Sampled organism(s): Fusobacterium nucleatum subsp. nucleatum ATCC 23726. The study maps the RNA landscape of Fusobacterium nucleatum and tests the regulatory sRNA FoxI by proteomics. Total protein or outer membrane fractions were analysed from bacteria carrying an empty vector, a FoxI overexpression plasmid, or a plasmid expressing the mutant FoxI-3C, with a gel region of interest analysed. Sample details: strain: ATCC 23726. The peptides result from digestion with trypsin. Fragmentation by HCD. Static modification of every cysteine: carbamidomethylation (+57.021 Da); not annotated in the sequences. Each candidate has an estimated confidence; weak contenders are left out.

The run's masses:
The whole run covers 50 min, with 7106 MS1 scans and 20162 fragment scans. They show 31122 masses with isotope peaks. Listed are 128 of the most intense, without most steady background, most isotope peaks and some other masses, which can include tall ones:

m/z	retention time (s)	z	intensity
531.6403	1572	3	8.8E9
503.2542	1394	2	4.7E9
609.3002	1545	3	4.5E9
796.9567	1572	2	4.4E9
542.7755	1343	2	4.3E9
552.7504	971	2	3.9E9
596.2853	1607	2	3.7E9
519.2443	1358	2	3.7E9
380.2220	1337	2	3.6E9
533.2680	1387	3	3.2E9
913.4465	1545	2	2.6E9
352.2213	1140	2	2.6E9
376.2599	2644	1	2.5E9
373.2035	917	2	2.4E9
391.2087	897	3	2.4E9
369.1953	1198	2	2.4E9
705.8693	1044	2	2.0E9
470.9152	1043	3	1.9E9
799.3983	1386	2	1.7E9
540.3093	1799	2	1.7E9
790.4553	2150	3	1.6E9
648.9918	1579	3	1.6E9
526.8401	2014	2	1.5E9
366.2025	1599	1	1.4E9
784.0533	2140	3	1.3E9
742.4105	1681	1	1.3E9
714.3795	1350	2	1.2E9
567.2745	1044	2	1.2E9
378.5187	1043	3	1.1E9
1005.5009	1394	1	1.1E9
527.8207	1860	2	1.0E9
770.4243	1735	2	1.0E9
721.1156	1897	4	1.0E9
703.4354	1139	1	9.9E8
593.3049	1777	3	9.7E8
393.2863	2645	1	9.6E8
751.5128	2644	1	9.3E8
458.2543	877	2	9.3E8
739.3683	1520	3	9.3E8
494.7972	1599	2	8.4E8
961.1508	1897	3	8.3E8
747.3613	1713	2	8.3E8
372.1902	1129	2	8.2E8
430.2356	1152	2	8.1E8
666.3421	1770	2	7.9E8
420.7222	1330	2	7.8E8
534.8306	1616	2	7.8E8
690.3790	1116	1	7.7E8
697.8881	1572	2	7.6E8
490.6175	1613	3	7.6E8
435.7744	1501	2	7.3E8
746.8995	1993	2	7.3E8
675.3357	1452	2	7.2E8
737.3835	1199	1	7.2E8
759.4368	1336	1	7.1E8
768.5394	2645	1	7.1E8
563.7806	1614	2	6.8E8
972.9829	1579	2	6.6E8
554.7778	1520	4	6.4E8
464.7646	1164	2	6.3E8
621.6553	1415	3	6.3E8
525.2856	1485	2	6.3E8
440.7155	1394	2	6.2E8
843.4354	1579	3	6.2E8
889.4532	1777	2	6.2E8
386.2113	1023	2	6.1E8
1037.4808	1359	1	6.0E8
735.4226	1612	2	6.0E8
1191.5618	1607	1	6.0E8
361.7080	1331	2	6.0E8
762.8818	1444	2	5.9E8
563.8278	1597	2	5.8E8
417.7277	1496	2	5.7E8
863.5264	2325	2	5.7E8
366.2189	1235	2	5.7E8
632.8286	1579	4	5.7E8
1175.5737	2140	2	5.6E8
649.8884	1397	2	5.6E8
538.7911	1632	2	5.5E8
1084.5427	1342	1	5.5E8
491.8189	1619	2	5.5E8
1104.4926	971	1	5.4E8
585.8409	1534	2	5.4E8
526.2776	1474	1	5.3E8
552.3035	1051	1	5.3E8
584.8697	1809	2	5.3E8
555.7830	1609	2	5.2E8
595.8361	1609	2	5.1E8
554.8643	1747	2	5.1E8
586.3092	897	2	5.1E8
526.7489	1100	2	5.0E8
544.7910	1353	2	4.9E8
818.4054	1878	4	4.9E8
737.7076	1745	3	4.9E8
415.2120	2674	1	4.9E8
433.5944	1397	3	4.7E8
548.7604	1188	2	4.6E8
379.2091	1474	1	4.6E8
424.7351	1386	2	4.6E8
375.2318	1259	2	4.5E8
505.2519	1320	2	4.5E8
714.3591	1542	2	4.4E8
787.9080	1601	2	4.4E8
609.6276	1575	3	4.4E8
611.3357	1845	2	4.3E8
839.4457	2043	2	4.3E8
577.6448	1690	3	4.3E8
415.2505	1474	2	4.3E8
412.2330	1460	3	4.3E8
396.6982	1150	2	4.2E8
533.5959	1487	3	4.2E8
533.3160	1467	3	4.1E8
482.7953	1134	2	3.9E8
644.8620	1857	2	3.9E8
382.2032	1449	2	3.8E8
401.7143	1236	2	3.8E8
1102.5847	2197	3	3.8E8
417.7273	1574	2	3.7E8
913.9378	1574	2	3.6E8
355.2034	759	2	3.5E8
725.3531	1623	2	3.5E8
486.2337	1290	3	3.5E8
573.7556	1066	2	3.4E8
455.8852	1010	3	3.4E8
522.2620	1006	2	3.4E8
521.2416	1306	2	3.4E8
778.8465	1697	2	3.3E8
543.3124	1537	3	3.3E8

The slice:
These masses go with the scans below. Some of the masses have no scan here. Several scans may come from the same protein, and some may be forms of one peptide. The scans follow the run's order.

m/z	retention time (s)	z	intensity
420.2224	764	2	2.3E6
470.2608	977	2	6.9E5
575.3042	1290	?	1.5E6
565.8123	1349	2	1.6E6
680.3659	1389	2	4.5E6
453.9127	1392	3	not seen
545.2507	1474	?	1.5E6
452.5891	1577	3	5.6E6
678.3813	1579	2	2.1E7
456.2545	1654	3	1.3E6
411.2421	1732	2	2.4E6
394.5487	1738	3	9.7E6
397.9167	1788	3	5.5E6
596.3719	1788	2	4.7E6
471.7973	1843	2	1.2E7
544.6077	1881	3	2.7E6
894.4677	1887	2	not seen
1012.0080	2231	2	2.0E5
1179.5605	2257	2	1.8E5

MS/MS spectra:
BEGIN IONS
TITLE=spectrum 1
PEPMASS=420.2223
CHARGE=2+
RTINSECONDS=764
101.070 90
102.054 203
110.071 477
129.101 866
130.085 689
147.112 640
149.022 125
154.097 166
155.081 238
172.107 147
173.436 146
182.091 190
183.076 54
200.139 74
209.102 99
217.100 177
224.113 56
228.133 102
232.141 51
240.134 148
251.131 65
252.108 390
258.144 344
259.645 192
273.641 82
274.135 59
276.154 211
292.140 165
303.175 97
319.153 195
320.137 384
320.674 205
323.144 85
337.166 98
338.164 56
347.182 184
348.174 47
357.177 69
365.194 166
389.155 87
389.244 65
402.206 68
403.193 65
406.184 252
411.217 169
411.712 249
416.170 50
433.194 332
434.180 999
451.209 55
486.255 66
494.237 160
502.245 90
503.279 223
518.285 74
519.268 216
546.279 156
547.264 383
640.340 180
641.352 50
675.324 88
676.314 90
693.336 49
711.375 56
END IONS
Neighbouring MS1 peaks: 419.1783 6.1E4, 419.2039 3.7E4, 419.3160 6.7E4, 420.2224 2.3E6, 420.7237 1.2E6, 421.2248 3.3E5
Proposed sequence: QAHNLEK, probability 0.99
From: Putative phage tail component domain protein (HMPREF0397_1336, D5RDQ1)
Annotation: 147.112 = y1; 276.154 = y2; 389.244 = y3; 503.279 = y4; 640.340 = y5; 320.674 = y5 2+; 711.375 = y6; 337.166 = b3; 451.209 = b4; 693.336 = b6; 129.101 = y1-H2O; 130.085 = y1-NH3; 258.144 = y2-H2O; 486.255 = y4-NH3; 347.182 = y6-H2O 2+; 182.091 = b2-H2O; 183.076 = b2-NH3; 319.153 = b3-H2O; 320.137 = b3-NH3; 433.194 = b4-H2O; 434.180 = b4-NH3; 217.100 = b4-H2O 2+; 546.279 = b5-H2O; 547.264 = b5-NH3; 273.641 = b5-H2O 2+; 274.135 = b5-NH3 2+; 675.324 = b6-H2O; 676.314 = b6-NH3; 338.164 = b6-H2O 2+; 101.070 = a1; 172.107 = a2; 411.217 = p-H2O 2+; 411.712 = p-NH3 2+; 200.139 = NL-CO internal; 209.102 = AH internal; 224.113 = HN-CO internal; 228.133 = NL internal; 252.108 = HN internal; 323.144 = AHN internal; 357.177 = NLE internal; 365.194 = HNL internal; 494.237 = HNLE internal; 102.054 = imm(E); 110.071 = imm(H)

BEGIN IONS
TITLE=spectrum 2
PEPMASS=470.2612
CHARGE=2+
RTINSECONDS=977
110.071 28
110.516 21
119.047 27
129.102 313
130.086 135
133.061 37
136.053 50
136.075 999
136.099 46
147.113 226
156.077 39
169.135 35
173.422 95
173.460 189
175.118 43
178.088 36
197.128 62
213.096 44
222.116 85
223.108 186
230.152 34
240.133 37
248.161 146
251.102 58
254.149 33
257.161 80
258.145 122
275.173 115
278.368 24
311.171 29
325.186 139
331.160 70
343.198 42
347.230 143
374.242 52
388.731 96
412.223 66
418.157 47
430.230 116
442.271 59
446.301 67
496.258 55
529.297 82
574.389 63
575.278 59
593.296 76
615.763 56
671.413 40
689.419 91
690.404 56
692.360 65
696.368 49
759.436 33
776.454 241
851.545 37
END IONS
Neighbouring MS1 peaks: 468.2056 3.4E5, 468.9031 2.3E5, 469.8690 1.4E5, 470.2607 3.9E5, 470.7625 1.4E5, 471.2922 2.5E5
Proposed sequence: YSDKVVTK, probability 0.99
From: Small ribosomal subunit protein uS7 (rpsG, Q8RIM0)
Annotation: 147.113 = y1; 248.161 = y2; 347.230 = y3; 446.301 = y4; 574.389 = y5; 689.419 = y6; 776.454 = y7; 388.731 = y7 2+; 251.102 = b2; 593.296 = b5; 692.360 = b6; 129.102 = y1-H2O; 130.086 = y1-NH3; 230.152 = y2-H2O; 671.413 = y6-H2O; 759.436 = y7-NH3; 575.278 = b5-H2O; 223.108 = a2; 331.160 = SDK internal; 343.198 = DKV internal; 430.230 = SDKV internal; 136.075 = imm(Y)

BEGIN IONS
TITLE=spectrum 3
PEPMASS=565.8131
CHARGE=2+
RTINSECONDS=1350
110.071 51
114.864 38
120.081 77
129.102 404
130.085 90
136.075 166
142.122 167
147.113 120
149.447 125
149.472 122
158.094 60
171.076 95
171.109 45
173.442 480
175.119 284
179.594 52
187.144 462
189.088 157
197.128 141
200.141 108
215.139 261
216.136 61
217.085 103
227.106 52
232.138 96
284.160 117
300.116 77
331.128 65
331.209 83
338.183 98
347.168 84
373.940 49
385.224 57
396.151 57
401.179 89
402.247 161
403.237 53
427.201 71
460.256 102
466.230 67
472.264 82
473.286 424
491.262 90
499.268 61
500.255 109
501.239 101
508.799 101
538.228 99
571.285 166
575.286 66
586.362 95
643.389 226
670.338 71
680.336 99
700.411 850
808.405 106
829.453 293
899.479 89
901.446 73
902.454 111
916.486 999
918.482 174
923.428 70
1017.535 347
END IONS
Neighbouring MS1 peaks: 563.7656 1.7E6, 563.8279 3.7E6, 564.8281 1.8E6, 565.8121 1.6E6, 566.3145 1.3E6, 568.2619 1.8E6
Proposed sequence: ITSEGGIAAGVR, probability 0.99
From: Alanine--tRNA ligase (alaS, Q8RFJ8)
Annotation: 175.119 = y1; 331.209 = y3; 402.247 = y4; 473.286 = y5; 586.362 = y6; 643.389 = y7; 700.411 = y8; 829.453 = y9; 916.486 = y10; 1017.535 = y11; 215.139 = b2; 158.094 = y1-NH3; 385.224 = y4-NH3; 197.128 = b2-H2O; 284.160 = b3-H2O; 187.144 = a2; 171.076 = TS-H2O internal; 189.088 = TS internal; 331.128 = SEGG internal

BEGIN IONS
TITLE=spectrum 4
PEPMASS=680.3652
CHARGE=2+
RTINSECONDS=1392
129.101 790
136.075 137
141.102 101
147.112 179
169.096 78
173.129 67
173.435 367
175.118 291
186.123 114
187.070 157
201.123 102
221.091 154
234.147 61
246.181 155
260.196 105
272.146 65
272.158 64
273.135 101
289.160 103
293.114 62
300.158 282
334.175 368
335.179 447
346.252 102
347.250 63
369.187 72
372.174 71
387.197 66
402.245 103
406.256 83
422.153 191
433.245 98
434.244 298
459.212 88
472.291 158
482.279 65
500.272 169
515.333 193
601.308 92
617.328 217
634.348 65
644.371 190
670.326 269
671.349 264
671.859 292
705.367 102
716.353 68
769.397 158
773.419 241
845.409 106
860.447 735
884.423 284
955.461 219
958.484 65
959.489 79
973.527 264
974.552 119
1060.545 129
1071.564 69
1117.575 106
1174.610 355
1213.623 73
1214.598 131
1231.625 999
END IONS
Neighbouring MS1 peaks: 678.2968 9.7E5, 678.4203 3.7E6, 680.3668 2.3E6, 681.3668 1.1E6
Proposed sequence: KGGGSISEEIINR, probability 0.99
From: Putative phage tail component domain protein (HMPREF0397_1336, D5RDQ1)
Annotation: 175.118 = y1; 289.160 = y2; 402.245 = y3; 515.333 = y4; 644.371 = y5; 773.419 = y6; 860.447 = y7; 973.527 = y8; 1060.545 = y9; 1117.575 = y10; 1174.610 = y11; 1231.625 = y12; 186.123 = b2; 387.197 = b5; 716.353 = b8; 845.409 = b9; 958.484 = b10; 1071.564 = b11; 1213.623 = y12-H2O; 1214.598 = y12-NH3; 169.096 = b2-NH3; 369.187 = b5-H2O; 482.279 = b6-H2O; 671.349 = p-H2O 2+; 671.859 = p-NH3 2+; 173.129 = SI-CO internal; 201.123 = SI internal; 372.174 = EEI internal

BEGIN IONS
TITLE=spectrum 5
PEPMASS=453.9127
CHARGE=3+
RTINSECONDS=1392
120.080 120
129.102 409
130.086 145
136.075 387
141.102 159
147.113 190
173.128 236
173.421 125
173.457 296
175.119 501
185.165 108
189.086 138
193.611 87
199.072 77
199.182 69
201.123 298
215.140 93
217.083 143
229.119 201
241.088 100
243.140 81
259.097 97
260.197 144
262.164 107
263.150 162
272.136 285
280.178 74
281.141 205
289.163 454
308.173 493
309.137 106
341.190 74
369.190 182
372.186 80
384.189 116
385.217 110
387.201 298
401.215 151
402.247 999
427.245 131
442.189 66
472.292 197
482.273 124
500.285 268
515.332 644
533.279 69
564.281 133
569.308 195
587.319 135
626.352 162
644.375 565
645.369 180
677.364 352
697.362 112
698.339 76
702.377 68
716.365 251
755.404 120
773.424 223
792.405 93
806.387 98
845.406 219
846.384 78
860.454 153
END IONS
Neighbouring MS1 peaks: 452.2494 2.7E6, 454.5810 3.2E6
Same neutral mass as scan 4, in a different charge state and at about the same time. Shared peaks include that scan's b9, y1, y2, y3, y4, y5, y6 and y7.
Proposed sequence: KGGGSISEEIINR, probability 0.99
From: Putative phage tail component domain protein (HMPREF0397_1336, D5RDQ1)
Annotation: 175.119 = y1; 289.163 = y2; 402.247 = y3; 515.332 = y4; 644.375 = y5; 773.424 = y6; 860.454 = y7; 387.201 = b5; 500.285 = b6; 587.319 = b7; 716.365 = b8; 845.406 = b9; 272.136 = y2-NH3; 385.217 = y3-NH3; 755.404 = y6-H2O; 369.190 = b5-H2O; 482.273 = b6-H2O; 569.308 = b7-H2O; 698.339 = b8-H2O; 472.292 = a6; 173.128 = SI-CO internal; 189.086 = SE-CO internal; 199.072 = SE-H2O internal; 201.123 = SI internal; 217.083 = SE internal

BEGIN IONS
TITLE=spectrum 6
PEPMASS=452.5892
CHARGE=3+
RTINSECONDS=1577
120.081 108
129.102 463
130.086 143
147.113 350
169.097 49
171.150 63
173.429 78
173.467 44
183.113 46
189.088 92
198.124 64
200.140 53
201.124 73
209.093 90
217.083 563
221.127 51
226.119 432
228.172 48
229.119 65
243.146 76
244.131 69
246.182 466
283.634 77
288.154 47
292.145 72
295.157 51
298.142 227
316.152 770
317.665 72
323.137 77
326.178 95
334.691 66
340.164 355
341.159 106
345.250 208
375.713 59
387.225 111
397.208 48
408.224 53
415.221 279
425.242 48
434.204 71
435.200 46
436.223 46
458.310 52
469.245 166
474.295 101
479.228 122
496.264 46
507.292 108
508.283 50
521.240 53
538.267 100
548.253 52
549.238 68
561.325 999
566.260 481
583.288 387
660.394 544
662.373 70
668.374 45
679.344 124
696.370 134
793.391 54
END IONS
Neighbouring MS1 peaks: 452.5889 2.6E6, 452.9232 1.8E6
Proposed sequence: DKPQNLVSEVVK, probability 0.99
From: Putative phage tail component domain protein (HMPREF0397_1336, D5RDQ1)
Annotation: 147.113 = y1; 246.182 = y2; 345.250 = y3; 474.295 = y4; 561.325 = y5; 660.394 = y6; 244.131 = b2; 469.245 = b4; 583.288 = b5; 292.145 = b5 2+; 696.370 = b6; 129.102 = y1-H2O; 130.086 = y1-NH3; 228.172 = y2-H2O; 226.119 = b2-H2O; 566.260 = b5-NH3; 283.634 = b5-NH3 2+; 679.344 = b6-NH3; 668.374 = a6; 189.088 = SE-CO internal; 201.124 = EV-CO internal; 217.083 = SE internal; 229.119 = EV internal; 298.142 = VSE-H2O internal; 316.152 = VSE internal; 340.164 = PQN internal; 415.221 = VSEV internal

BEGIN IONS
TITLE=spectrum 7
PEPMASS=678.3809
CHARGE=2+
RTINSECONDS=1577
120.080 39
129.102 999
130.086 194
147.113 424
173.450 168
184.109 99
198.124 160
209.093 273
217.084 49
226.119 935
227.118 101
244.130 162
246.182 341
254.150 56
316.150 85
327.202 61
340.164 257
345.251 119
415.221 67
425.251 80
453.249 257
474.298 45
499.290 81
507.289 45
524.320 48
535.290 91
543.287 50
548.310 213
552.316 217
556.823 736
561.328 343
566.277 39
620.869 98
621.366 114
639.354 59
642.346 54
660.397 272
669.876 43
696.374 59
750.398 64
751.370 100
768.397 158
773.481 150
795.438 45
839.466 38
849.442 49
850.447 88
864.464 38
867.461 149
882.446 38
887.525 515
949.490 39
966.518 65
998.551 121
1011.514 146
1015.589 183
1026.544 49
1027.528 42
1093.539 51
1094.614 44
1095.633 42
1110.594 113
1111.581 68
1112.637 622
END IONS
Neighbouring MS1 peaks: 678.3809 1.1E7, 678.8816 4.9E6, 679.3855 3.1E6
The same neutral mass as scan 6, at another charge and at about the same time. Shared peaks include scan 6's b2, b6, y1, y2, y3, y4, y5 and y6.
Proposed sequence: DKPQNLVSEVVK, probability 0.99
From: Putative phage tail component domain protein (HMPREF0397_1336, D5RDQ1)
Annotation: 147.113 = y1; 246.182 = y2; 345.251 = y3; 474.298 = y4; 561.328 = y5; 660.397 = y6; 773.481 = y7; 887.525 = y8; 1015.589 = y9; 1112.637 = y10; 556.823 = y10 2+; 620.869 = y11 2+; 244.130 = b2; 696.374 = b6; 795.438 = b7; 1011.514 = b9; 1110.594 = b10; 129.102 = y1-H2O; 130.086 = y1-NH3; 998.551 = y9-NH3; 499.290 = y9-H2O 2+; 1094.614 = y10-H2O; 548.310 = y10-NH3 2+; 226.119 = b2-H2O; 864.464 = b8-H2O; 669.876 = p-NH3 2+; 217.084 = SE internal; 316.150 = VSE internal; 327.202 = NLV internal; 340.164 = PQN internal; 415.221 = VSEV internal; 453.249 = PQNL internal; 552.316 = PQNLV internal; 621.366 = y11 2+ 13C

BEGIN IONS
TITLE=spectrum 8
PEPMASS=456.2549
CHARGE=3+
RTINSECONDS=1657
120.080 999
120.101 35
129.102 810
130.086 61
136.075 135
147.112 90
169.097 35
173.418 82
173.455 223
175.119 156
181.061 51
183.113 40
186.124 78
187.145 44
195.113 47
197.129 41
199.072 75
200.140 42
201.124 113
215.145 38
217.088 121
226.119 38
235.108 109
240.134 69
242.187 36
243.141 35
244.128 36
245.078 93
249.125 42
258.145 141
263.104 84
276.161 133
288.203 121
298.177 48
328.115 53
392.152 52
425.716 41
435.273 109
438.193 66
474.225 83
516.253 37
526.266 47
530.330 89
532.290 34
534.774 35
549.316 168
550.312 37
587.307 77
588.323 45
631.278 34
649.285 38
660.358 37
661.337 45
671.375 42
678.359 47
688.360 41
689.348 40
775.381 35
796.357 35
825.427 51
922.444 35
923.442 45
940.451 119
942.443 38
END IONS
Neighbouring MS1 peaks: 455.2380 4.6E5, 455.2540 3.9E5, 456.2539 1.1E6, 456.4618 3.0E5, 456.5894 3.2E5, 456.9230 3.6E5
Proposed sequence: GKLKDFENFLR, probability 0.99
From: Putative phage tail component domain protein (HMPREF0397_1336, D5RDQ1)
Annotation: 175.119 = y1; 288.203 = y2; 435.273 = y3; 549.316 = y4; 678.359 = y5; 825.427 = y6; 940.451 = y7; 534.774 = y8 2+; 186.124 = b2; 532.290 = y4-NH3; 661.337 = y5-NH3; 922.444 = y7-H2O; 526.266 = y8-NH3 2+; 169.097 = b2-NH3; 120.080 = imm(F)

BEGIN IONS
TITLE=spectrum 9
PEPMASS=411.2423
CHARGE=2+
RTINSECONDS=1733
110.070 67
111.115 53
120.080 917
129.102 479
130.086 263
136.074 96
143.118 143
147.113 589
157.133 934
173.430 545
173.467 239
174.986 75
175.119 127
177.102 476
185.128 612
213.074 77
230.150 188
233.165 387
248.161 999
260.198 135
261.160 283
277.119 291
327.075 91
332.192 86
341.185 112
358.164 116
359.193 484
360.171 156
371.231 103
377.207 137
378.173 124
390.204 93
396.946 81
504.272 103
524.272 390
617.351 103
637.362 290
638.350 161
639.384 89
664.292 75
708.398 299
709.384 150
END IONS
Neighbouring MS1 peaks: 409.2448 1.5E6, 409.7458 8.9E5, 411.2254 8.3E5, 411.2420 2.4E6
Proposed sequence: LALFETK, probability 0.99
From: Alanine--tRNA ligase (alaS, Q8RFJ8)
Annotation: 147.113 = y1; 248.161 = y2; 377.207 = y3; 524.272 = y4; 637.362 = y5; 708.398 = y6; 185.128 = b2; 129.102 = y1-H2O; 130.086 = y1-NH3; 230.150 = y2-H2O; 359.193 = y3-H2O; 360.171 = y3-NH3; 157.133 = a2; 233.165 = LF-CO internal; 261.160 = LF internal; 277.119 = FE internal; 390.204 = LFE internal; 120.080 = imm(F)

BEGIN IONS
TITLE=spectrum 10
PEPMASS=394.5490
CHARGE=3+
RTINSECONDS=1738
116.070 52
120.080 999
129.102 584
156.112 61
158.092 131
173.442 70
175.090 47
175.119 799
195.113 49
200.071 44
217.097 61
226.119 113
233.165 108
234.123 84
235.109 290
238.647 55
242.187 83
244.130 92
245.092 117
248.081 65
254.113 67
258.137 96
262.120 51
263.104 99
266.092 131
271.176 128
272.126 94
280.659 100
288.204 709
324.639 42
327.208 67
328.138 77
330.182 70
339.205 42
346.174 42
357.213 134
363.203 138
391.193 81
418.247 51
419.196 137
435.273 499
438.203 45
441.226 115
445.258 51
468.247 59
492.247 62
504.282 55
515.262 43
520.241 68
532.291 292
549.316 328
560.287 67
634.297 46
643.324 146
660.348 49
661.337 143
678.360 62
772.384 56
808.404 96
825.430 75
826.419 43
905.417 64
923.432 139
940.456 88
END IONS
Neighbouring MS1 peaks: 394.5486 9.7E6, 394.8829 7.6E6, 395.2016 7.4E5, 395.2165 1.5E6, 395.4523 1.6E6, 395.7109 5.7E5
Relative to scan 8, this peptide measures about 185.12 Da lighter. Shared peaks include scan 8's y1, y2, y3, y4, y5, y6 and y7.
Proposed sequence: LKDFENFLR, probability 0.99
From: Putative phage tail component domain protein (HMPREF0397_1336, D5RDQ1)
Annotation: 175.119 = y1; 288.204 = y2; 435.273 = y3; 549.316 = y4; 678.360 = y5; 825.430 = y6; 940.456 = y7; 242.187 = b2; 357.213 = b3; 504.282 = b4; 158.092 = y1-NH3; 271.176 = y2-NH3; 418.247 = y3-NH3; 532.291 = y4-NH3; 660.348 = y5-H2O; 661.337 = y5-NH3; 808.404 = y6-NH3; 923.432 = y7-NH3; 339.205 = b3-H2O; 244.130 = b4-NH3 2+; 234.123 = NF-CO internal; 235.109 = DF-CO internal; 262.120 = NF internal; 263.104 = DF internal; 520.241 = KDFE internal; 120.080 = imm(F)

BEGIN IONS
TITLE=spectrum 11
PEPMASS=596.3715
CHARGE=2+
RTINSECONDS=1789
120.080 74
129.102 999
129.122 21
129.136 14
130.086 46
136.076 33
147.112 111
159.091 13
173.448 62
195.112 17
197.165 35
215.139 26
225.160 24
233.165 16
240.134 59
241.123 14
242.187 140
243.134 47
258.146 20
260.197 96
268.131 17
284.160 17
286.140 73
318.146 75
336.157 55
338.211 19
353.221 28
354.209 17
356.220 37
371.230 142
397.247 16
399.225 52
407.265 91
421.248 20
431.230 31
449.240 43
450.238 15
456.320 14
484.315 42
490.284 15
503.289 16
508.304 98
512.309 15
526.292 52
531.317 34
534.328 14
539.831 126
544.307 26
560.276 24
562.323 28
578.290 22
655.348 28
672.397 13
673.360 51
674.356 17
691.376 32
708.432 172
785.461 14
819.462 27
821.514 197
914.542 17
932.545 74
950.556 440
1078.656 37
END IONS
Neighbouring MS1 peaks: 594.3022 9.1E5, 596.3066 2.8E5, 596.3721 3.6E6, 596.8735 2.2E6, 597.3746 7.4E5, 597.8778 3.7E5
Proposed sequence: IKEIISTFLK, probability 0.99
From: Putative phage tail component domain protein (HMPREF0397_1336, D5RDQ1)
Annotation: 147.112 = y1; 260.197 = y2; 407.265 = y3; 708.432 = y6; 821.514 = y7; 950.556 = y8; 1078.656 = y9; 539.831 = y9 2+; 242.187 = b2; 371.230 = b3; 484.315 = b4; 932.545 = b8; 129.102 = y1-H2O; 130.086 = y1-NH3; 531.317 = y9-NH3 2+; 225.160 = b2-NH3; 353.221 = b3-H2O; 914.542 = b8-H2O; 456.320 = a4; 215.139 = EI-CO internal; 240.134 = KE-H2O internal; 243.134 = EI internal; 258.146 = KE internal; 318.146 = STF-H2O internal; 336.157 = STF internal; 356.220 = EII internal; 449.240 = ISTF internal; 120.080 = imm(F)

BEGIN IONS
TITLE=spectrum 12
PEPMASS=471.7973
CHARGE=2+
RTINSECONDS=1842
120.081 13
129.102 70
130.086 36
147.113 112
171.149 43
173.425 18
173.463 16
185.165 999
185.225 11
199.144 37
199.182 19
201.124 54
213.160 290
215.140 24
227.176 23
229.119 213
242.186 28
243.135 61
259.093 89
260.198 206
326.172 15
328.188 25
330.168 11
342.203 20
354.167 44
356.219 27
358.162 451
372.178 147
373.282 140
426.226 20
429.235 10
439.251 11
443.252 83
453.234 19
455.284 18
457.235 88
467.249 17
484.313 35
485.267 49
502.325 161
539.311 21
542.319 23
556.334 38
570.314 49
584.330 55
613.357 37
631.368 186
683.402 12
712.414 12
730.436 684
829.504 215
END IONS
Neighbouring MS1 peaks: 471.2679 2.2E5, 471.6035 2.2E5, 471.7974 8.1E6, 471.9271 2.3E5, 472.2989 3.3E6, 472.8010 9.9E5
Proposed sequence: IVVEELLK, probability 0.99
From: Putative phage tail component domain protein (HMPREF0397_1336, D5RDQ1)
Annotation: 147.113 = y1; 260.198 = y2; 373.282 = y3; 502.325 = y4; 631.368 = y5; 730.436 = y6; 829.504 = y7; 213.160 = b2; 570.314 = b5; 683.402 = b6; 129.102 = y1-H2O; 130.086 = y1-NH3; 242.186 = y2-H2O; 484.313 = y4-H2O; 613.357 = y5-H2O; 185.165 = a2; 542.319 = a5; 171.149 = VV-CO internal; 199.144 = VV internal; 199.182 = LL-CO internal; 201.124 = VE-CO internal; 215.140 = EL-CO internal; 227.176 = LL internal; 229.119 = VE internal; 243.135 = EL internal; 259.093 = EE internal; 328.188 = VVE internal; 354.167 = EEL-H2O internal; 356.219 = ELL internal; 358.162 = VEE internal; 372.178 = EEL internal

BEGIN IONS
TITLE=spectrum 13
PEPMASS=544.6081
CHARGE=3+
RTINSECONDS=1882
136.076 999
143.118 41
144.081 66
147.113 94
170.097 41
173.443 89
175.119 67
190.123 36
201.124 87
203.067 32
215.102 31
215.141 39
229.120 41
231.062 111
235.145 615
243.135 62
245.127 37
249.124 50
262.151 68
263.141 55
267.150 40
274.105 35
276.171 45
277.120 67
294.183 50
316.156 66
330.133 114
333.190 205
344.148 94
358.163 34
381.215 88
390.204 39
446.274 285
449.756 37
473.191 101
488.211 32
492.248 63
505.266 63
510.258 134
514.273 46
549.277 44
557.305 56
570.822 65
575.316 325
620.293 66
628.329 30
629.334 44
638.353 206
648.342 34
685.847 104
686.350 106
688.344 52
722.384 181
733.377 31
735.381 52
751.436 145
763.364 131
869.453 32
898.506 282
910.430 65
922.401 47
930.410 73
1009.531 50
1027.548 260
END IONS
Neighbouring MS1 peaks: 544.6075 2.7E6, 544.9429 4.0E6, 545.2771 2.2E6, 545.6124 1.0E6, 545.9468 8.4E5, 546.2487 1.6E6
Proposed sequence: FKSGEVDFFEIASR, probability 0.99
From: Putative phage tail component domain protein (HMPREF0397_1336, D5RDQ1)
Annotation: 175.119 = y1; 262.151 = y2; 333.190 = y3; 446.274 = y4; 575.316 = y5; 722.384 = y6; 869.453 = y7; 276.171 = b2; 648.342 = b6; 763.364 = b7; 910.430 = b8; 245.127 = y2-NH3; 557.305 = y5-H2O; 274.105 = SGE internal; 344.148 = EVD internal; 390.204 = FEI internal
Probable second peptide in the scan: YVDDIEFIKESFK/3 at m/z 544.94, with 147.113 = y1; 263.141 = b2; 294.183 = y2; 381.215 = y3; 510.258 = y4; 638.353 = y5; 751.436 = y6; 898.506 = y7; 1027.548 = y8

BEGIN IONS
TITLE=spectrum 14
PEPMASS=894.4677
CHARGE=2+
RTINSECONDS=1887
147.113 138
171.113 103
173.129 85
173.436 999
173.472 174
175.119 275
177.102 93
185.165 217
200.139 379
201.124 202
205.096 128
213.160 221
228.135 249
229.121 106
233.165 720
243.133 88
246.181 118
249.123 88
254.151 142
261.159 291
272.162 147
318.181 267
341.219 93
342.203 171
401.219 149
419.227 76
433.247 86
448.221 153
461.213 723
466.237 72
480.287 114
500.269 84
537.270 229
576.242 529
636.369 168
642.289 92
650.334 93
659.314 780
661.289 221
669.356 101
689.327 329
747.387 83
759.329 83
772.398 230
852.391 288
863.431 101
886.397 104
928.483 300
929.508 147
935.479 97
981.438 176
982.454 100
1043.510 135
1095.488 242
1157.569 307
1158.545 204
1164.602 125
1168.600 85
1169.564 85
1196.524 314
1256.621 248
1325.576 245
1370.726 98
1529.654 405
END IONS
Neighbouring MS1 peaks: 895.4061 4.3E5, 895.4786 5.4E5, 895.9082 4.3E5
Proposed sequence: AVTFLVNDGVIPSNEGR, probability 0.99
From: Alanine--tRNA ligase (alaS, Q8RFJ8)
Annotation: 175.119 = y1; 659.314 = y6; 772.398 = y7; 928.483 = y9; 1043.510 = y10; 1256.621 = y12; 171.113 = b2; 272.162 = b3; 419.227 = b4; 642.289 = y6-NH3; 254.151 = b3-H2O; 401.219 = b4-H2O

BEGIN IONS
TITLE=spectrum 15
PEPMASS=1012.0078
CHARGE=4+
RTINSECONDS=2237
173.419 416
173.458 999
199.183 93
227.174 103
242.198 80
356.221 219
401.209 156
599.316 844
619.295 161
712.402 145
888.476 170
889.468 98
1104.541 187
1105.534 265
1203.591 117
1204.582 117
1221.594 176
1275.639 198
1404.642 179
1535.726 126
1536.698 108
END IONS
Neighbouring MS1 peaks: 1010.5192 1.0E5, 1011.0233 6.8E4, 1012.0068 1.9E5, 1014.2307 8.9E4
Proposed sequence: no peptide assigned

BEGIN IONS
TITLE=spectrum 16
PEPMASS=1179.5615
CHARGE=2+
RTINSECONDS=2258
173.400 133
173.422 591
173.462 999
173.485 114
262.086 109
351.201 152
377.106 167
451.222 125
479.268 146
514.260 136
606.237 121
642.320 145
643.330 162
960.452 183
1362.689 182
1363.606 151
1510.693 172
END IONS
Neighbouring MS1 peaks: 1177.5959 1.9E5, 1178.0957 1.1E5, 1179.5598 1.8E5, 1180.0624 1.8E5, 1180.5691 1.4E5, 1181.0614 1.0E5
Proposed sequence: FVDNM[Oxidation]LLFSSLDGNFYQGFK, probability 0.60
From: Putative phage tail component domain protein (HMPREF0397_1336, D5RDQ1), if the peptide is right
Annotation: 351.201 = y3; 479.268 = y4; 642.320 = y5; 960.452 = y8

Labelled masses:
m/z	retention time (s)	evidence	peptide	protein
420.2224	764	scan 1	QAHNLEK	Putative phage tail component domain protein (D5RDQ1)
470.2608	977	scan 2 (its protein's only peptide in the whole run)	YSDKVVTK	rpsG (rests on one peptide)
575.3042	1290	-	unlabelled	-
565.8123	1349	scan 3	ITSEGGIAAGVR	alaS
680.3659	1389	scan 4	KGGGSISEEIINR	Putative phage tail component domain protein (D5RDQ1)
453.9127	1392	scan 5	KGGGSISEEIINR	Putative phage tail component domain protein (D5RDQ1)
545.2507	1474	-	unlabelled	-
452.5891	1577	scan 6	DKPQNLVSEVVK	Putative phage tail component domain protein (D5RDQ1)
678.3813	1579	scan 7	DKPQNLVSEVVK	Putative phage tail component domain protein (D5RDQ1)
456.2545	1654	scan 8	GKLKDFENFLR	Putative phage tail component domain protein (D5RDQ1)
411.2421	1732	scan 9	LALFETK	alaS
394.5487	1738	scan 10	LKDFENFLR	Putative phage tail component domain protein (D5RDQ1)
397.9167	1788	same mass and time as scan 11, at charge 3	IKEIISTFLK	Putative phage tail component domain protein (D5RDQ1)
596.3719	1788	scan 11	IKEIISTFLK	Putative phage tail component domain protein (D5RDQ1)
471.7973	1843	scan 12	IVVEELLK	Putative phage tail component domain protein (D5RDQ1)
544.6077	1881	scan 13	FKSGEVDFFEIASR	Putative phage tail component domain protein (D5RDQ1)
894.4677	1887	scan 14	AVTFLVNDGVIPSNEGR	alaS
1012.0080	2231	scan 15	unlabelled	-
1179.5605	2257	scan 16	FVDNM[Oxidation]LLFSSLDGNFYQGFK (uncertain)	Putative phage tail component domain protein (D5RDQ1), if the peptide is right

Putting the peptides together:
- Scans 1, 4, 5, 6, 7, 8, 10, 11, 12 and 13: 8 peptides of Putative phage tail component domain protein (HMPREF0397_1336, D5RDQ1). These scans cover residues 109-120, 176-185, 206-229, 252-265, 302-309 and 355-361 of its 370 residues. Scan 16 may belong here too.
- Scans 3, 9 and 14: 3 peptides of Alanine--tRNA ligase (alaS, Q8RFJ8). These scans cover residues 281-297, 674-685 and 745-751 of its 867 residues.